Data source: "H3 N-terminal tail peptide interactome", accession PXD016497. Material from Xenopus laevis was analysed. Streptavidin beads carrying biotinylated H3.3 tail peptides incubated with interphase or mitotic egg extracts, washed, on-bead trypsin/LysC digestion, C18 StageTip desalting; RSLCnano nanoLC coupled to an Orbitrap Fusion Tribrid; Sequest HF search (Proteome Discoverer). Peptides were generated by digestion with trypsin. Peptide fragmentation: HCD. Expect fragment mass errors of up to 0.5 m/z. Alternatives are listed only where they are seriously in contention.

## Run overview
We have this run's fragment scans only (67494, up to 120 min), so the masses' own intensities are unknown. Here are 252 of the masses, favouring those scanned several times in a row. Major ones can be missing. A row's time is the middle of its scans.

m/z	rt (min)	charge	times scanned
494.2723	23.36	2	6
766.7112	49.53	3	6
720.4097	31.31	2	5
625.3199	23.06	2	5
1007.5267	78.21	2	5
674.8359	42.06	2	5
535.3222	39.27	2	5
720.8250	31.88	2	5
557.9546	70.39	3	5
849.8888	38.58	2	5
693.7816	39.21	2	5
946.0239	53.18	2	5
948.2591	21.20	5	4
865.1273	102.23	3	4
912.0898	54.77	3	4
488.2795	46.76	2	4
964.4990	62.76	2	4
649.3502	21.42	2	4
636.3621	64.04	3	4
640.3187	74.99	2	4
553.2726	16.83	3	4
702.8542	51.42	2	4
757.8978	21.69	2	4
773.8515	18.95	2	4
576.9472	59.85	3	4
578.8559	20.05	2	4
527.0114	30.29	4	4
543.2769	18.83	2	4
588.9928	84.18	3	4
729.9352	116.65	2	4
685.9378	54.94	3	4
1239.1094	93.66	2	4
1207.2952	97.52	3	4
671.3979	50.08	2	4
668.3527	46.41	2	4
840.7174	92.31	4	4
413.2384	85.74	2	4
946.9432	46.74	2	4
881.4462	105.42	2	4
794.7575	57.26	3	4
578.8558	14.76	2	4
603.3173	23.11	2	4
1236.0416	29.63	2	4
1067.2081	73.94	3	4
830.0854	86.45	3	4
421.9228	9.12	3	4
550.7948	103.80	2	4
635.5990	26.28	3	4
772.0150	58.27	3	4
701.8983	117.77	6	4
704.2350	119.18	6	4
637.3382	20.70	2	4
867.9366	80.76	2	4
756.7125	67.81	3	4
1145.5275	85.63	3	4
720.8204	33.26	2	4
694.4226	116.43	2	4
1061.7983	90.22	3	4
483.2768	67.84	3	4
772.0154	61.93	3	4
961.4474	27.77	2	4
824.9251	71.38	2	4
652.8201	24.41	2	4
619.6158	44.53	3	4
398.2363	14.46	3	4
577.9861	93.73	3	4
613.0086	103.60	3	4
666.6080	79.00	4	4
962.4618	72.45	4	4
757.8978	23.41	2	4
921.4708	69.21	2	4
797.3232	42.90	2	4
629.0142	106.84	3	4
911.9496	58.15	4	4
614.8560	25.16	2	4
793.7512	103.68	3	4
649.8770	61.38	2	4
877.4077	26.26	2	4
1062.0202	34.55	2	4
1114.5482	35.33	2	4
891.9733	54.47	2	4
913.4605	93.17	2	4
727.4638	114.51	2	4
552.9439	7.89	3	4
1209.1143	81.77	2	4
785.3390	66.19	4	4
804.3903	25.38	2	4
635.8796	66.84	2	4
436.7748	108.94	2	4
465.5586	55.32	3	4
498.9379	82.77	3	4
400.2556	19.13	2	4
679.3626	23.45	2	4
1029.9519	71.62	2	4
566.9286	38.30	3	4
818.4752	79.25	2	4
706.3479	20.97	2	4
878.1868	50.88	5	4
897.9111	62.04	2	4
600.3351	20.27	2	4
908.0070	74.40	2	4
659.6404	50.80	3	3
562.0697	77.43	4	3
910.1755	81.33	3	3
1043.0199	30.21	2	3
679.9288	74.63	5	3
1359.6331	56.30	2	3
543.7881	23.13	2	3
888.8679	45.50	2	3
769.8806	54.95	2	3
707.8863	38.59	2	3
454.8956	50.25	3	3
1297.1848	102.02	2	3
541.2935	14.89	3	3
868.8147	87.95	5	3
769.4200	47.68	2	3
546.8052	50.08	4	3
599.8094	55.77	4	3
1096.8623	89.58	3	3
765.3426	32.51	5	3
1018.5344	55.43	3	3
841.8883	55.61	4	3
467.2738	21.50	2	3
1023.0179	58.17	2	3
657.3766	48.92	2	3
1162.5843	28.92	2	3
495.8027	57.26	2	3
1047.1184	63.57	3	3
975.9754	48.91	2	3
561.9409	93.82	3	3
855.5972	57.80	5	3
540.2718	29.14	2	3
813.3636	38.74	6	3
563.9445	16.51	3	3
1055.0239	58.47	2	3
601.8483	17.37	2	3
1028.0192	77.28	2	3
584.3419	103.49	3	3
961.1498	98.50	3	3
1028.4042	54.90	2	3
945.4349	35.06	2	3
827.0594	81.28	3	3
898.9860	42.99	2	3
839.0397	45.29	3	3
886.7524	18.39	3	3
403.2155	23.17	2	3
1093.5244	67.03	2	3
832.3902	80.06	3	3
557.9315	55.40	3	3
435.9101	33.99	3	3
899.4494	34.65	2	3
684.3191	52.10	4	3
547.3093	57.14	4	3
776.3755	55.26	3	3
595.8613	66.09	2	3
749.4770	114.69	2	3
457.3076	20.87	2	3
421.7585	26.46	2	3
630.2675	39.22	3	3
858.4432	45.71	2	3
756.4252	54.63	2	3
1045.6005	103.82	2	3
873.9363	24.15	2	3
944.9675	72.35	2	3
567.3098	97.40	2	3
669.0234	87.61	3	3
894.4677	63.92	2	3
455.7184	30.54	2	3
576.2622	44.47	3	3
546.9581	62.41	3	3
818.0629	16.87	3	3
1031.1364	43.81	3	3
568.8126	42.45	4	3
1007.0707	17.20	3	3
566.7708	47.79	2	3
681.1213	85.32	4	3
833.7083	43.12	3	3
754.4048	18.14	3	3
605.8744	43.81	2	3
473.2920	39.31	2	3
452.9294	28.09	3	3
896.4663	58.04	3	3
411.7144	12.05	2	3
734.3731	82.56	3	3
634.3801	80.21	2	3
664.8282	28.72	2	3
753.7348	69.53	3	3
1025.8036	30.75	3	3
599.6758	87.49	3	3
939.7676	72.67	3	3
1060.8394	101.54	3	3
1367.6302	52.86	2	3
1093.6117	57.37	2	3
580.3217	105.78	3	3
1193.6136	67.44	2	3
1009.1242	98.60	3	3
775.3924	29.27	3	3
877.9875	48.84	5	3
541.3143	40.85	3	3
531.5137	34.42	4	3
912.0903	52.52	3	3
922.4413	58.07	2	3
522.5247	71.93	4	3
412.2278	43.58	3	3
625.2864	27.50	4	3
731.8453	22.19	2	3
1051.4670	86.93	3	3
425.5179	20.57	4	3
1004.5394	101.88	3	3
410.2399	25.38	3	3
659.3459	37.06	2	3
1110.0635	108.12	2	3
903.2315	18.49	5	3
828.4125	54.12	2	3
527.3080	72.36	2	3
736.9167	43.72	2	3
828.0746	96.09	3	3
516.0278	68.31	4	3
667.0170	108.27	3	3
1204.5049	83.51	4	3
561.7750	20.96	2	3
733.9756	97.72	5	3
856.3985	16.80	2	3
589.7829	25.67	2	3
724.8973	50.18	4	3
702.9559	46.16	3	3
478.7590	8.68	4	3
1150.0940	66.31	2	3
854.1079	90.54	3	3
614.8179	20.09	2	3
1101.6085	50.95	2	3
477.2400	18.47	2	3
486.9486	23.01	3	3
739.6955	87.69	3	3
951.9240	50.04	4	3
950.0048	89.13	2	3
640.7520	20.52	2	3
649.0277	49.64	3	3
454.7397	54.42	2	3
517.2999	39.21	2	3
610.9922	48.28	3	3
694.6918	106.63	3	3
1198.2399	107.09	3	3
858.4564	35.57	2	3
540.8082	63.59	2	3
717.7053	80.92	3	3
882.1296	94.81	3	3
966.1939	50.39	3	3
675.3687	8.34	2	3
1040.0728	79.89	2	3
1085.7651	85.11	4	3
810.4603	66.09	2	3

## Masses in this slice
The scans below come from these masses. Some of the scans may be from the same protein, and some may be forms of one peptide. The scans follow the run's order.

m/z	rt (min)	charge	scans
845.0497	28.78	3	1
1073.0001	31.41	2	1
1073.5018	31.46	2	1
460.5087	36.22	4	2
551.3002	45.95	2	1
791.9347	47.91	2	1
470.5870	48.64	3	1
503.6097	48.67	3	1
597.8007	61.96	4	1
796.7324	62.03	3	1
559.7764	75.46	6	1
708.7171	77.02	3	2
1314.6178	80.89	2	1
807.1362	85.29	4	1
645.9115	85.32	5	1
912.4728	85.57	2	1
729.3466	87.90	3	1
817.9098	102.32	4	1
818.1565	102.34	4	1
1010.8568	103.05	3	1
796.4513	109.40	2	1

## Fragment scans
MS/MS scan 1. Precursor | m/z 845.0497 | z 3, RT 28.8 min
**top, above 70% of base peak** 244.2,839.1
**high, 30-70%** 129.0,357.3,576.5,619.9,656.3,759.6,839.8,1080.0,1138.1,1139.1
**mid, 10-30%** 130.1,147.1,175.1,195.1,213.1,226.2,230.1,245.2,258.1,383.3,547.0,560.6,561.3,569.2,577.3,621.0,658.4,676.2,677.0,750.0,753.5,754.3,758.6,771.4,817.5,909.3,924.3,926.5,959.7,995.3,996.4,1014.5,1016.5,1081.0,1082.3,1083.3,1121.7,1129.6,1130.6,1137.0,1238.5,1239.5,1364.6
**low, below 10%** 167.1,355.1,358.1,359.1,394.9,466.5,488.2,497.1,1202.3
Possible peptides: no peptide assigned

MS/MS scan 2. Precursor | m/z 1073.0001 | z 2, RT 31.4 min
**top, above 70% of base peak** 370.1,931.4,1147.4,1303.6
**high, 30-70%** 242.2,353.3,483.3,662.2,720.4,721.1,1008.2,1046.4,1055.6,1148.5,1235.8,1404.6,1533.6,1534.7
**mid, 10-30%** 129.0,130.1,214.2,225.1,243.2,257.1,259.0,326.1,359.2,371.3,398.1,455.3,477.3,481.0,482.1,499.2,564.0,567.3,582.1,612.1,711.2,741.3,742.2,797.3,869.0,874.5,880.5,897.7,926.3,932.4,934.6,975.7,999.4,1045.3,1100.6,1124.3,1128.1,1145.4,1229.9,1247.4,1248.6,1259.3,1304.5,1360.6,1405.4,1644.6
Possible peptides:
1. IQQLEETGVTDGPDGQNSEK | 99%
From: FA complementation group I L homeolog (fanci.L, D2JYR7)
Fragment matches: 129.0 -> y1-H2O; 130.1 -> y1-NH3; 214.2 -> a2; 225.1 -> b2-NH3; 242.2 -> b2; 370.1 -> b3; 371.3 -> b3 13C; 455.3 -> a4; 477.3 -> y4; 483.3 -> b4; 662.2 -> y6; 741.3 -> b6; 874.5 -> y8; 931.4 -> y9; 932.4 -> y9 13C; 1046.4 -> y10; 1147.4 -> y11; 1148.5 -> y11 13C; 1303.6 -> y13; 1304.5 -> y13 13C; 1404.6 -> y14; 1405.4 -> y14 13C; 1533.6 -> y15; 1534.7 -> y15 13C; 1644.6 -> y16-H2O

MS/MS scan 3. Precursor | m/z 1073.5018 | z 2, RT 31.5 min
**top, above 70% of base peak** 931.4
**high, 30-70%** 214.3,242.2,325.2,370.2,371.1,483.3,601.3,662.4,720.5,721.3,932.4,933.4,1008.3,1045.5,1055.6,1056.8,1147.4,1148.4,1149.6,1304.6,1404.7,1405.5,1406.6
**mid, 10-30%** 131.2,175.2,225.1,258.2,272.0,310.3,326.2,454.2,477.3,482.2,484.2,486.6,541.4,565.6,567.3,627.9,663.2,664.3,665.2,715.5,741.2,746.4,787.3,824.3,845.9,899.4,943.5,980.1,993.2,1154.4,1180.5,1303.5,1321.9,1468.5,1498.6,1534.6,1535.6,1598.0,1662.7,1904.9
Possible peptides:
1. IQQLEETGVTDGPDGQNSEK as its M+1 isotope | 99%
From: FA complementation group I L homeolog (fanci.L, D2JYR7)
Fragment matches: 214.3 -> a2; 225.1 -> b2-NH3; 242.2 -> b2; 258.2 -> y2-H2O; 370.2 -> b3; 477.3 -> y4; 483.3 -> b4; 662.4 -> y6; 663.2 -> y6 13C; 824.3 -> b7-H2O; 899.4 -> b8; 931.4 -> y9; 932.4 -> y9 13C; 943.5 -> y18-H2O++; 1147.4 -> y11; 1303.5 -> y13; 1404.7 -> y14; 1405.5 -> y14 13C; 1662.7 -> y16

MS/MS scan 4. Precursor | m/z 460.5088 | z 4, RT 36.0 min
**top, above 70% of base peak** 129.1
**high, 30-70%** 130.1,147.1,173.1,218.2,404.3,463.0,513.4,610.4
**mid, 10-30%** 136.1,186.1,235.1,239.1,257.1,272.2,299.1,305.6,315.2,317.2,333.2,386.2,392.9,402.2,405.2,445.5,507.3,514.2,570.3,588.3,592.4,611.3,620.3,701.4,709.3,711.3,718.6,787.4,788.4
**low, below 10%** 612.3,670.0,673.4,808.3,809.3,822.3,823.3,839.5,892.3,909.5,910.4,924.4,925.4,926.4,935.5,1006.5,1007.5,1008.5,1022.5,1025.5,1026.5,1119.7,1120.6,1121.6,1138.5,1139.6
Possible peptides:
1. AGKFPSLLTHNENLVAK | 99%
From: Large ribosomal subunit protein uL1 (rpl10a, Q7ZYS8)
Fragment matches: 147.1 -> y1; 218.2 -> y2; 239.1 -> b3-H2O; 257.1 -> b3; 299.1 -> y3-H2O; 317.2 -> y3; 386.2 -> b4-H2O; 404.3 -> b4; 405.2 -> b4 13C; 463.0 -> y8++; 513.4 -> y9++; 570.3 -> b6-H2O or y10++; 588.3 -> b6; 670.0 -> y12++; 673.4 -> y6; 701.4 -> b7; 718.6 -> y13++; 787.4 -> y7; 924.4 -> y8; 925.4 -> y8 13C; 1025.5 -> y9; 1026.5 -> y9 13C; 1121.6 -> y10-NH3

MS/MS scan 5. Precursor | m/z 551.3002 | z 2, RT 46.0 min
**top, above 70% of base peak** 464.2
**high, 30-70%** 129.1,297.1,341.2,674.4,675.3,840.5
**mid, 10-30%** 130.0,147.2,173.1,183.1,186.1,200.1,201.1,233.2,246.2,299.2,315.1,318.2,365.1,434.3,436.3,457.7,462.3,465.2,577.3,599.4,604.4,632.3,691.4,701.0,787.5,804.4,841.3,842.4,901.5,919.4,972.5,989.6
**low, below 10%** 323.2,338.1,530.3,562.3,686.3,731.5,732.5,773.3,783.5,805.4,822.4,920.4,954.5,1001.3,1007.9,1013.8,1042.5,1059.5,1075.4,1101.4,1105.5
Possible peptides:
1. EANLPLPGYK | 98%
From: Plastin-3 (pls3.S, A0A8J1LN95)
Fragment matches: 129.1 -> y1-H2O; 147.2 -> y1; 173.1 -> a2; 183.1 -> b2-H2O; 201.1 -> b2; 297.1 -> b3-H2O; 315.1 -> b3; 464.2 -> y4; 465.2 -> y4 13C; 577.3 -> y5; 674.4 -> y6; 787.5 -> y7; 901.5 -> y8; 954.5 -> y9-H2O; 972.5 -> y9

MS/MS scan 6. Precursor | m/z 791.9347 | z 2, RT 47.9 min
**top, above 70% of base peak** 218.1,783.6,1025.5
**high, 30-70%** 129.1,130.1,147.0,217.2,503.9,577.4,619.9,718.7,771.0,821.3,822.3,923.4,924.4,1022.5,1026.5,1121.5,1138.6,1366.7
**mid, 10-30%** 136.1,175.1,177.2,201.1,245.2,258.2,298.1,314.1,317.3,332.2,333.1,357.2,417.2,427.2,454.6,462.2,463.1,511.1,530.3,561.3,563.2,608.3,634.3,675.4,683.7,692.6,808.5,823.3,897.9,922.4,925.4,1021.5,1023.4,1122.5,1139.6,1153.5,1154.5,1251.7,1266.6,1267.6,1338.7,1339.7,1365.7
Relative to scan 4, the neutral mass is about 256.15 Da lighter. Shared peaks include scan 4's y1, y2, y3, y8 and y9. Shifted by that mass: that scan's b6 to 332.2 (b3 here).
Possible peptides:
1. FPSLLTHNENLVAK | 99%
From: Large ribosomal subunit protein uL1 (rpl10a, Q7ZYS8)
Fragment matches: 129.1 -> y1-H2O; 147.0 -> y1; 201.1 -> y2-NH3; 217.2 -> a2; 218.1 -> y2; 245.2 -> b2; 314.1 -> b3-H2O; 317.3 -> y3; 332.2 -> b3; 417.2 -> a4; 427.2 -> b4-H2O; 530.3 -> a5; 577.4 -> b10++; 718.7 -> y13++ or b13++; 924.4 -> y8; 925.4 -> y8 13C; 1021.5 -> b9-H2O; 1022.5 -> b9-NH3; 1023.4 -> b9-NH3 13C; 1025.5 -> y9; 1026.5 -> y9 13C; 1121.5 -> y10-NH3; 1122.5 -> y10-NH3 13C; 1138.6 -> y10; 1139.6 -> y10 13C; 1153.5 -> b10; 1251.7 -> y11; 1266.6 -> b11; 1267.6 -> b11 13C; 1338.7 -> y12; 1365.7 -> b12

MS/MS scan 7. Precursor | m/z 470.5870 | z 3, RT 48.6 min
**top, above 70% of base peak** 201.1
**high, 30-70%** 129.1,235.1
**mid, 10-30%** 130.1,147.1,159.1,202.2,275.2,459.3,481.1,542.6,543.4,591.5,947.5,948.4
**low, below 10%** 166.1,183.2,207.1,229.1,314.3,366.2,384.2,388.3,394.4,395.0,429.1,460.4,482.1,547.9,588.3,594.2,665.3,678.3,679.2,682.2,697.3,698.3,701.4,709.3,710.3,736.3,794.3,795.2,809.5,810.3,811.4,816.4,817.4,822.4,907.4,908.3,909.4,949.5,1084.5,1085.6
Possible peptides:
1. DLPHMDIEALKK | 99%
From: Large ribosomal subunit protein uL1 (rpl10a, Q7ZYS8)
Fragment matches: 129.1 -> y1-H2O; 147.1 -> y1; 201.1 -> a2; 229.1 -> b2; 275.2 -> y2; 388.3 -> y3; 459.3 -> y4; 460.4 -> y4 13C; 542.6 -> y9++; 588.3 -> y5; 591.5 -> y10++; 594.2 -> b5; 701.4 -> y6; 709.3 -> b6; 710.3 -> b6 13C; 816.4 -> y7; 817.4 -> y7 13C; 822.4 -> b7; 947.5 -> y8; 1084.5 -> y9; 1085.6 -> y9 13C

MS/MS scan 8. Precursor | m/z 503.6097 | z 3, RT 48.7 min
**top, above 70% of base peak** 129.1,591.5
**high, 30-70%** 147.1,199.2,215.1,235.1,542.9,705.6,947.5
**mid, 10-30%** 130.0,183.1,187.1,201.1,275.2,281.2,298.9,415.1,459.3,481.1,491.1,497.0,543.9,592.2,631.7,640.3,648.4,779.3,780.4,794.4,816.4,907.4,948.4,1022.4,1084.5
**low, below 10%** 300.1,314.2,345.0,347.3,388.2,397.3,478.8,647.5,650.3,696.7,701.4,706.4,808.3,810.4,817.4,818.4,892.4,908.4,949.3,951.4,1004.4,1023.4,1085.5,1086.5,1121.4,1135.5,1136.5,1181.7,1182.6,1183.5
Relative to scan 7, this peptide measures about 99.07 Da heavier. The peaks in common include scan 7's y3, y4, y6, y7, y8, y9, y9++ and y10++. Moved by the same mass: scan 7's b6 to 808.3 (b7 here).
Possible peptides:
1. VDLPHMDIEALKK | 99%
From: Large ribosomal subunit protein uL1 (rpl10a, Q7ZYS8)
Fragment matches: 129.1 -> y1-H2O; 147.1 -> y1; 187.1 -> a2; 215.1 -> b2; 275.2 -> y2; 347.3 -> b6++; 388.2 -> y3; 397.3 -> a4; 459.3 -> y4; 542.9 -> y9++; 591.5 -> y10++; 701.4 -> y6; 705.6 -> y12++; 808.3 -> b7; 816.4 -> y7; 817.4 -> y7 13C; 947.5 -> y8; 948.4 -> y8 13C; 1084.5 -> y9; 1085.5 -> y9 13C; 1121.4 -> b10; 1181.7 -> y10; 1182.6 -> y10 13C

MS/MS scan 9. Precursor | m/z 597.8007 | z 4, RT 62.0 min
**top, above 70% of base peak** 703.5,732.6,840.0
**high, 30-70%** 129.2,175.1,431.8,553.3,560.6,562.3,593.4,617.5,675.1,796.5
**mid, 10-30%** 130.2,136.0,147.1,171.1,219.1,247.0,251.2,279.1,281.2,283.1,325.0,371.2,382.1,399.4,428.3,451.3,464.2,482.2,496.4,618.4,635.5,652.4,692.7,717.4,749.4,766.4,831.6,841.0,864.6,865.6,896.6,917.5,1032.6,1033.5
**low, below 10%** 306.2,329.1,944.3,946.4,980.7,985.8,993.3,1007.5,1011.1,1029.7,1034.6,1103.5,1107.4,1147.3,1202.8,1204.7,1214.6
Possible peptides:
1. (ac)-THSTQISKDDLEELREAFAR | 99%
From: a variant or close relative of Plastin-3 (pls3.S, A0A8J1LN95)
Fragment matches: 175.1 -> y1; 281.2 -> b2; 399.4 -> b7++; 431.8 -> y7++; 451.3 -> b4-H2O; 464.2 -> y4; 496.4 -> y8++; 560.6 -> y14+++; 593.4 -> y5; 617.5 -> y10++; 675.1 -> y11++; 703.5 -> y18+++; 732.6 -> y12++; 749.4 -> y6; 796.5 -> y13++; 840.0 -> y14++; 896.6 -> y15++; 1011.1 -> y17++; 1103.5 -> y9-NH3; 1107.4 -> b19++

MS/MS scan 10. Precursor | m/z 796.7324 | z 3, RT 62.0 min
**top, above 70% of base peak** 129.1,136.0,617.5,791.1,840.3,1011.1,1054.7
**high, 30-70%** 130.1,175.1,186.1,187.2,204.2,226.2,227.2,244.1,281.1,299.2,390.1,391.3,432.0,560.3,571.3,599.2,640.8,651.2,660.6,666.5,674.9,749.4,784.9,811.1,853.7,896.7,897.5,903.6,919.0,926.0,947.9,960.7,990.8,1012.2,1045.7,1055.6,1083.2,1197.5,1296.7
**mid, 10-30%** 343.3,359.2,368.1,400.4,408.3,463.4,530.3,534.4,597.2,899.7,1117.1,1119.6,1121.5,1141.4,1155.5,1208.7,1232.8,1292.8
Same neutral mass as scan 9, at another charge and at about the same time. Shared peaks include that scan's b2, y1, y6, y10++, y11++, y14++, y15++ and y17++.
Possible peptides:
1. (ac)-THSTQISKDDLEELREAFAR | 99%
From: a variant or close relative of Plastin-3 (pls3.S, A0A8J1LN95)
Fragment matches: 175.1 -> y1; 281.1 -> b2; 299.2 -> b5++; 368.1 -> b3; 463.4 -> b8++; 597.2 -> b5; 617.5 -> y10++; 640.8 -> y16+++; 674.9 -> y11++; 749.4 -> y6; 791.1 -> p-H2O+++; 840.3 -> y14++; 896.7 -> y15++; 960.7 -> y16++; 1011.1 -> y17++; 1054.7 -> y18++; 1155.5 -> b10

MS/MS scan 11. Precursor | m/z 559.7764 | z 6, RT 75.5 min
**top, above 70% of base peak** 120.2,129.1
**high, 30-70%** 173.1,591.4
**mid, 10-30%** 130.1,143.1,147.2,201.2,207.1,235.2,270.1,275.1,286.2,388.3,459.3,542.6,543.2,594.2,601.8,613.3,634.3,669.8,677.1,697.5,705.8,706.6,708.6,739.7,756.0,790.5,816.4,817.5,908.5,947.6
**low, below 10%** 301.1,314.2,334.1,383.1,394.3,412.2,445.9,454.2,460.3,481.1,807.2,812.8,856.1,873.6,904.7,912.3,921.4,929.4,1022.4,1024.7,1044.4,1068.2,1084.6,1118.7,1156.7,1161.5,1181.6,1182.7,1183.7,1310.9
Against scan 8, the neutral mass is about 1844.81 Da heavier. Recurring here: that scan's y2, y3, y4, y7, y8, y9, y10 and y10++.
Possible peptides:
1. FSLCVLGDQQHCDEAKAVDLPHMDIEALKK | 90%
From: Large ribosomal subunit protein uL1 (rpl10a, Q7ZYS8)
Fragment matches: 120.2 -> immonium F; 129.1 -> y1-H2O; 147.2 -> y1; 207.1 -> a2; 235.2 -> b2; 275.1 -> y2; 388.3 -> y3; 459.3 -> y4; 460.3 -> y4 13C; 591.4 -> y10++; 790.5 -> y14++; 816.4 -> y7; 947.6 -> y8; 1084.6 -> y9; 1181.6 -> y10; 1182.7 -> y10 13C

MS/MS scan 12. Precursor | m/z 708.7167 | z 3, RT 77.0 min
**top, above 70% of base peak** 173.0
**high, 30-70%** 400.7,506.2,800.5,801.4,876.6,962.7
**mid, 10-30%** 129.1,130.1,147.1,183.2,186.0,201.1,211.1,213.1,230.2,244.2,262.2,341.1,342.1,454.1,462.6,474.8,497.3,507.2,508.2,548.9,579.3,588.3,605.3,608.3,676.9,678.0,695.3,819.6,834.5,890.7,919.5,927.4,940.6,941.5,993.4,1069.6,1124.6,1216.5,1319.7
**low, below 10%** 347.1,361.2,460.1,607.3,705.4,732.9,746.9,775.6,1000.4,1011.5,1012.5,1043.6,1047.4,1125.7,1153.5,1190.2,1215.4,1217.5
Possible peptides:
1. SLPLSAHVGFDSLPDQLVTK | 90%
From: Septin (septin6.S, A0A8J0TPF8)
Fragment matches: 129.1 -> y1-H2O; 147.1 -> y1; 173.0 -> a2; 183.2 -> b2-H2O; 201.1 -> b2; 230.2 -> y2-H2O; 347.1 -> y3; 400.7 -> y7++; 460.1 -> y4; 588.3 -> y5; 800.5 -> y7; 801.4 -> y7 13C; 834.5 -> a9; 962.7 -> y18++; 1000.4 -> y9; 1124.6 -> b11; 1125.7 -> b11 13C; 1319.7 -> y12

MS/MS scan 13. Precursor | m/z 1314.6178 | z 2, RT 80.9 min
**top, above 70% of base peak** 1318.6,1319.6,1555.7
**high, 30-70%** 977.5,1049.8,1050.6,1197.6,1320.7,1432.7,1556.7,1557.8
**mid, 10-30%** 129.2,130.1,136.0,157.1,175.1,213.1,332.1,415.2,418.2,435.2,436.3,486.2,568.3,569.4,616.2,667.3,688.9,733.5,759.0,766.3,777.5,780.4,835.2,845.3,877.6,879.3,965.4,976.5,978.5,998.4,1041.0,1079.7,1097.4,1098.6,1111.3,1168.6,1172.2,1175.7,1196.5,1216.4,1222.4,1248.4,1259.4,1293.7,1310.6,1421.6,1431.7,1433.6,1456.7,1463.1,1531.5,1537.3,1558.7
Possible peptides:
1. ALETDPDSMHVLPMNPNTNDLFR as its M+1 isotope | 45%
2. ALETDPDSMHVLPMNPNTN(deam)DLFR | 40%
3. ALETDPDSMHVLPMNPN(deam)TNDLFR | 5%
The extra dalton could be deamidation or an isotope peak.
From: Plastin-3 (pls3.S, A0A8J1LN95)
Fragment matches for the leading candidate: 157.1 -> a2 or y1-H2O; 175.1 -> y1; 415.2 -> b4; 418.2 -> y3-NH3; 435.2 -> y3; 766.3 -> y13++; 879.3 -> y7; 976.5 -> y8; 1049.8 -> y18++; 1097.4 -> b10; 1168.6 -> a11; 1196.5 -> b11; 1318.6 -> y11; 1431.7 -> y12

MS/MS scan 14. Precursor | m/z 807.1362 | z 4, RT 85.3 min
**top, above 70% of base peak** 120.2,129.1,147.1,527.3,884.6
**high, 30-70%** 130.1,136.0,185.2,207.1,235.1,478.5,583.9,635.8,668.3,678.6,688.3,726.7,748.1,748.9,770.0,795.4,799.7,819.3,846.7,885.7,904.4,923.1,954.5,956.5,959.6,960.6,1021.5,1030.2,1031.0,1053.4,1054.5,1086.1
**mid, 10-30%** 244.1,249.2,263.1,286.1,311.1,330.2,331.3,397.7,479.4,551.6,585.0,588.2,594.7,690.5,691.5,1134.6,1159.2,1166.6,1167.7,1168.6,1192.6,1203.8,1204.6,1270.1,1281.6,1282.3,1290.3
Compared with scan 11, the neutral mass is about 128.10 Da lighter. The peaks in common include that scan's b2 and y1. Moved by the same mass: that scan's y4 to 331.3 (y3 here), y7 to 688.3 (y6 here), y8 to 819.3 (y7 here), y9 to 956.5 (y8 here), y10 to 1053.4 (y9 here).
Possible peptides:
1. FSLCVLGDQQHCDEAKAVDLPHMDIEALK | 99%
From: Large ribosomal subunit protein uL1 (rpl10a, Q7ZYS8)
Fragment matches: 120.2 -> immonium F; 129.1 -> y1-H2O; 147.1 -> y1; 207.1 -> a2; 235.1 -> b2; 330.2 -> b3-H2O; 331.3 -> y3; 527.3 -> y14+++ or y9++; 583.9 -> y10++; 688.3 -> y6; 819.3 -> y7; 956.5 -> y8; 1053.4 -> y9; 1166.6 -> y10; 1281.6 -> y11

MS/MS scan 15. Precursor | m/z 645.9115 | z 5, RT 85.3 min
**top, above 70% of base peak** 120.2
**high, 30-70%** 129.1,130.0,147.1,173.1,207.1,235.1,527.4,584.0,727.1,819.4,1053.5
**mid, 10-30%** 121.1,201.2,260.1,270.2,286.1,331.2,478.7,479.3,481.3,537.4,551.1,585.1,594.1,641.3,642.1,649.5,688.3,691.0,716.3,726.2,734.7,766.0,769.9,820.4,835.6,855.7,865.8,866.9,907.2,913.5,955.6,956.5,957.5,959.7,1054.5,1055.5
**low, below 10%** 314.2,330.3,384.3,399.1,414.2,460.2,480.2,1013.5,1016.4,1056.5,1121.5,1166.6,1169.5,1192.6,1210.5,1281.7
Same neutral mass as scan 14, at another charge and at about the same time. The peaks in common include scan 14's y3, y6, y7, y8, y9, y10, y10++ and y11.
Possible peptides:
1. FSLCVLGDQQHCDEAKAVDLPHMDIEALK | 99%
From: Large ribosomal subunit protein uL1 (rpl10a, Q7ZYS8)
Fragment matches: 120.2 -> immonium F; 129.1 -> y1-H2O; 147.1 -> y1; 207.1 -> a2; 235.1 -> b2; 260.1 -> y2; 314.2 -> y3-NH3; 330.3 -> b3-H2O; 331.2 -> y3; 460.2 -> y4; 478.7 -> y8++; 527.4 -> y14+++ or y9++; 551.1 -> y15+++; 584.0 -> y10++; 594.1 -> y16+++; 641.3 -> y11++; 688.3 -> y6; 691.0 -> y12++; 819.4 -> y7; 956.5 -> y8; 957.5 -> y8 13C; 1053.5 -> y9; 1054.5 -> y9 13C; 1166.6 -> y10; 1210.5 -> b11-H2O; 1281.7 -> y11

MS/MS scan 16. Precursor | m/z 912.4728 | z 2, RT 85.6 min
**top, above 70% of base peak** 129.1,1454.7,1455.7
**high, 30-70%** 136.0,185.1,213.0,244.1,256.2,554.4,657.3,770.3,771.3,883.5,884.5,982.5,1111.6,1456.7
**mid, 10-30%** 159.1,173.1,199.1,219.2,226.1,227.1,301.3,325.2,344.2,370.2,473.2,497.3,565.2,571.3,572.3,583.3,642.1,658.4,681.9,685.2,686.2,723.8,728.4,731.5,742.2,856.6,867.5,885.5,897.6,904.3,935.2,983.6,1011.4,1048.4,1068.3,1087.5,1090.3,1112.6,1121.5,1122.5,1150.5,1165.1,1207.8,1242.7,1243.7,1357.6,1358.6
Possible peptides:
1. LAANPDMEVLLCGPVGPK | 99%
From: ADP-dependent glucokinase isoform X1 (adpgkl.L, A0A1L8GZX9)
Fragment matches: 129.1 -> y1-H2O; 185.1 -> b2; 226.1 -> y2-H2O; 227.1 -> y2-NH3; 244.1 -> y2; 256.2 -> b3; 301.3 -> y3; 370.2 -> b4; 497.3 -> y5; 554.4 -> y6; 565.2 -> b6-NH3; 657.3 -> y7; 658.4 -> y7 13C; 685.2 -> a7; 770.3 -> y8; 883.5 -> y9; 982.5 -> y10; 983.6 -> y10 13C; 1111.6 -> y11; 1112.6 -> y11 13C; 1150.5 -> b11-NH3; 1242.7 -> y12; 1243.7 -> y12 13C; 1357.6 -> y13; 1454.7 -> y14; 1455.7 -> y14 13C

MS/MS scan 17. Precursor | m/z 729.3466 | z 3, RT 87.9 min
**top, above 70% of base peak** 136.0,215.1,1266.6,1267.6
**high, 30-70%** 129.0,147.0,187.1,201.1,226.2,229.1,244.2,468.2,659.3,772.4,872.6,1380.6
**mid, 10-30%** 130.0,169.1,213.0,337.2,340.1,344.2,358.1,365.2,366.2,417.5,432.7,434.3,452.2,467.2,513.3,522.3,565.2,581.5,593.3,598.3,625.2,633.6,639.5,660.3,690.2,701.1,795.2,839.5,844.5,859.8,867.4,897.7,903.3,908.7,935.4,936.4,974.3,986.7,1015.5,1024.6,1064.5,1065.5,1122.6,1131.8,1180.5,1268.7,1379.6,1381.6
Possible peptides:
1. VDLDGSGYISDYELHDLFK | 98%
From: Plastin-3 (pls3.S, A0A8J1LN95)
Fragment matches: 129.0 -> y1-H2O; 136.0 -> immonium Y; 147.0 -> y1; 187.1 -> a2; 215.1 -> b2; 522.3 -> y4; 581.5 -> y9-H2O++; 659.3 -> y5; 660.3 -> y5 13C; 772.4 -> y6; 872.6 -> y15++; 986.7 -> y17++; 1064.5 -> y8; 1122.6 -> b11; 1266.6 -> y10; 1379.6 -> y11

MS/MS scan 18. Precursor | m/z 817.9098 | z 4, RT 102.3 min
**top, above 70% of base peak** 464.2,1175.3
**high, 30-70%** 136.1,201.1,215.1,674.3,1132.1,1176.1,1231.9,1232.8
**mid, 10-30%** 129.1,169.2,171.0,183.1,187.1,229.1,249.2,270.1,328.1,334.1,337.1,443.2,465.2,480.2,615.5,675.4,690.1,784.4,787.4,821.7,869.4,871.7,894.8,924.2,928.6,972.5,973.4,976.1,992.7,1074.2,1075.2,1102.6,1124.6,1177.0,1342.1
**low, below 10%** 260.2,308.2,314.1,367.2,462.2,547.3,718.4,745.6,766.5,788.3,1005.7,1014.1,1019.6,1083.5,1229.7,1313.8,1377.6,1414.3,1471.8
Relative to scan 5, the neutral mass is about 2167.02 Da heavier. The peaks in common include that scan's y4, y6, y7 and y9.
Possible peptides:
1. VDLDGSGYISDYELHDLFKEANLPLPGYK | 99%
From: Plastin-3 (pls3.S, A0A8J1LN95)
Fragment matches: 129.1 -> y1-H2O; 136.1 -> immonium Y; 187.1 -> a2; 215.1 -> b2; 328.1 -> b3; 367.2 -> y3; 443.2 -> b4; 464.2 -> y4; 465.2 -> y4 13C; 615.5 -> y11++; 674.3 -> y6; 745.6 -> y13++; 766.5 -> b20+++; 787.4 -> y7; 788.3 -> y7 13C; 821.7 -> y21+++; 871.7 -> y15++; 894.8 -> y23+++; 924.2 -> y24+++; 972.5 -> y9; 992.7 -> y17++; 1074.2 -> y18++; 1083.5 -> y10-H2O; 1132.1 -> y19++; 1175.3 -> y20++; 1229.7 -> y11; 1231.9 -> y21++; 1232.8 -> b22-H2O++; 1342.1 -> y23++

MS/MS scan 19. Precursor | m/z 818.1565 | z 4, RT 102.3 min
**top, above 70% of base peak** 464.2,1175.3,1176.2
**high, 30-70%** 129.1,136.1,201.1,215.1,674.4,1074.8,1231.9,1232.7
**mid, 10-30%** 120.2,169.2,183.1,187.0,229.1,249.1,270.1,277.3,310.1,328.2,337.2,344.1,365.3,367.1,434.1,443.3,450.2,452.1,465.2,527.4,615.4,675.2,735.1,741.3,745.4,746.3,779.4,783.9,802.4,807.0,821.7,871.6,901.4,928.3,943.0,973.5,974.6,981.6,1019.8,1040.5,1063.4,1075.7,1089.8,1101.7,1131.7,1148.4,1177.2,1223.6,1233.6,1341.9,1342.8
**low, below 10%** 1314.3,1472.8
Possible peptides:
1. VDLDGSGYISDYELHDLFKEANLPLPGYK as its M+1 isotope | 99%
From: Plastin-3 (pls3.S, A0A8J1LN95)
Fragment matches: 120.2 -> immonium F; 129.1 -> y1-H2O; 136.1 -> immonium Y; 187.0 -> a2; 215.1 -> b2; 310.1 -> y2; 328.2 -> b3; 367.1 -> y3; 443.3 -> b4; 464.2 -> y4; 465.2 -> y4 13C; 615.4 -> y11++; 674.4 -> y6; 675.2 -> y6 13C; 745.4 -> y13++; 783.9 -> y20+++; 821.7 -> y21+++; 871.6 -> y15++; 901.4 -> y8; 928.3 -> y16++; 943.0 -> y25+++; 1101.7 -> y10; 1131.7 -> y19++; 1175.3 -> y20++; 1231.9 -> y21++; 1341.9 -> y23++; 1472.8 -> y13-NH3

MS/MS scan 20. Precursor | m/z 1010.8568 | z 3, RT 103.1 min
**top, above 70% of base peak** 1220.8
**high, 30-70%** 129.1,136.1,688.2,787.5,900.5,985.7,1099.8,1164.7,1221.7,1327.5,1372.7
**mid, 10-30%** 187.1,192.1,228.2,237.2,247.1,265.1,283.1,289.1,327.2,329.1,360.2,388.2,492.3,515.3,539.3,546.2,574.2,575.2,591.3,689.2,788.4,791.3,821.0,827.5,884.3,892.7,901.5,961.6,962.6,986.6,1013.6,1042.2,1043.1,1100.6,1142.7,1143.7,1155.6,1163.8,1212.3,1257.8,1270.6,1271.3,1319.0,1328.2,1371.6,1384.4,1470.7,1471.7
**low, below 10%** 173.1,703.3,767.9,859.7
Possible peptides:
1. YTLNVLEDLGEGQKVNDEIIVNWVNR | 99%
From: Plastin-3 (pls3.S, A0A8J1LN95)
Fragment matches: 136.1 -> immonium Y; 237.2 -> a2; 247.1 -> b2-H2O; 265.1 -> b2; 289.1 -> y2; 360.2 -> b3-H2O; 388.2 -> y3; 492.3 -> b4; 591.3 -> b5; 688.2 -> y5; 689.2 -> y5 13C; 787.5 -> y6; 788.4 -> y6 13C; 892.7 -> y15++; 900.5 -> y7; 901.5 -> y7 13C; 985.7 -> y17++; 1013.6 -> y8; 1042.2 -> y18++; 1099.8 -> y19++; 1100.6 -> b10-H2O; 1142.7 -> y9; 1220.8 -> y21++; 1270.6 -> y22++; 1327.5 -> y23++; 1371.6 -> y11; 1470.7 -> y12; 1471.7 -> y12 13C

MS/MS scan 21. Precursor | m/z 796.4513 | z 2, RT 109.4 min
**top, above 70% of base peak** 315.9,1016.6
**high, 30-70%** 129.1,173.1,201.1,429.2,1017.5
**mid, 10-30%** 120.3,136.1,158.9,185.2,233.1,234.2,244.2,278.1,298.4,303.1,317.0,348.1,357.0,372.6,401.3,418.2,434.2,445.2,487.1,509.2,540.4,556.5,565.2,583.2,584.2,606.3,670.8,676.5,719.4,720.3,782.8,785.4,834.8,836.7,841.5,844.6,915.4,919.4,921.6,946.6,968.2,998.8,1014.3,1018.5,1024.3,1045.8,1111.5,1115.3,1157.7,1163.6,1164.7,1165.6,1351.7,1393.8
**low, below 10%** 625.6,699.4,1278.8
Possible peptides:
1. SLDLFPTVLTALSSK | 99%
From: FA complementation group I L homeolog (fanci.L, D2JYR7)
Fragment matches: 129.1 -> y1-H2O; 173.1 -> a2; 201.1 -> b2; 303.1 -> y3-H2O; 315.9 -> b3; 429.2 -> b4; 434.2 -> y4; 606.3 -> y6; 719.4 -> y7; 919.4 -> y9; 1016.6 -> y10; 1017.5 -> y10 13C; 1163.6 -> y11; 1164.7 -> y11 13C

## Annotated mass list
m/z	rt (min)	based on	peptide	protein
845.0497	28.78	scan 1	unknown	-
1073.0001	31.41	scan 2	IQQLEETGVTDGPDGQNSEK	fanci.L
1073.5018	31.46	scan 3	IQQLEETGVTDGPDGQNSEK as its M+1 isotope	fanci.L
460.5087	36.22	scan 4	AGKFPSLLTHNENLVAK	rpl10a
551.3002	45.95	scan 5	EANLPLPGYK	pls3.S
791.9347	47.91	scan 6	FPSLLTHNENLVAK	rpl10a
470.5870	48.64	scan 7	DLPHMDIEALKK	rpl10a
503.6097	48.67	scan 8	VDLPHMDIEALKK	rpl10a
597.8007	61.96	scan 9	(ac)-THSTQISKDDLEELREAFAR	a variant or close relative of pls3.S
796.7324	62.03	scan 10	(ac)-THSTQISKDDLEELREAFAR	a variant or close relative of pls3.S
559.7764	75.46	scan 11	FSLCVLGDQQHCDEAKAVDLPHMDIEALKK	rpl10a
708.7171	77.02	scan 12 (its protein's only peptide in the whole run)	SLPLSAHVGFDSLPDQLVTK	septin6.S (rests on one peptide)
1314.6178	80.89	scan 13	ALETDPDSMHVLPMNPNTNDLFR as its M+1 isotope (uncertain)	pls3.S
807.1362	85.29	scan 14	FSLCVLGDQQHCDEAKAVDLPHMDIEALK	rpl10a
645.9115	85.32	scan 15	FSLCVLGDQQHCDEAKAVDLPHMDIEALK	rpl10a
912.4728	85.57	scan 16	LAANPDMEVLLCGPVGPK	adpgkl.L
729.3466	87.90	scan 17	VDLDGSGYISDYELHDLFK	pls3.S
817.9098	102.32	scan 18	VDLDGSGYISDYELHDLFKEANLPLPGYK	pls3.S
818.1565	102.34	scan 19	VDLDGSGYISDYELHDLFKEANLPLPGYK as its M+1 isotope	pls3.S
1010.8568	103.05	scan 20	YTLNVLEDLGEGQKVNDEIIVNWVNR	pls3.S
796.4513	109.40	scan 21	SLDLFPTVLTALSSK	fanci.L

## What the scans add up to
- Scans 2, 3 and 21: 2 peptides of FA complementation group I L homeolog (fanci.L, D2JYR7). These scans cover residues 126-140 and 853-872 of its 1337 residues.
- Scans 4, 6, 7, 8, 11, 14 and 15: 6 peptides of Large ribosomal subunit protein uL1 (rpl10a, Q7ZYS8). These scans cover residues 63-92 and 131-147 of its 217 residues.
- Scans 5, 9, 10, 13, 17, 18, 19 and 20: 6 peptides of Plastin-3 (pls3.S, A0A8J1LN95) or of its close relatives.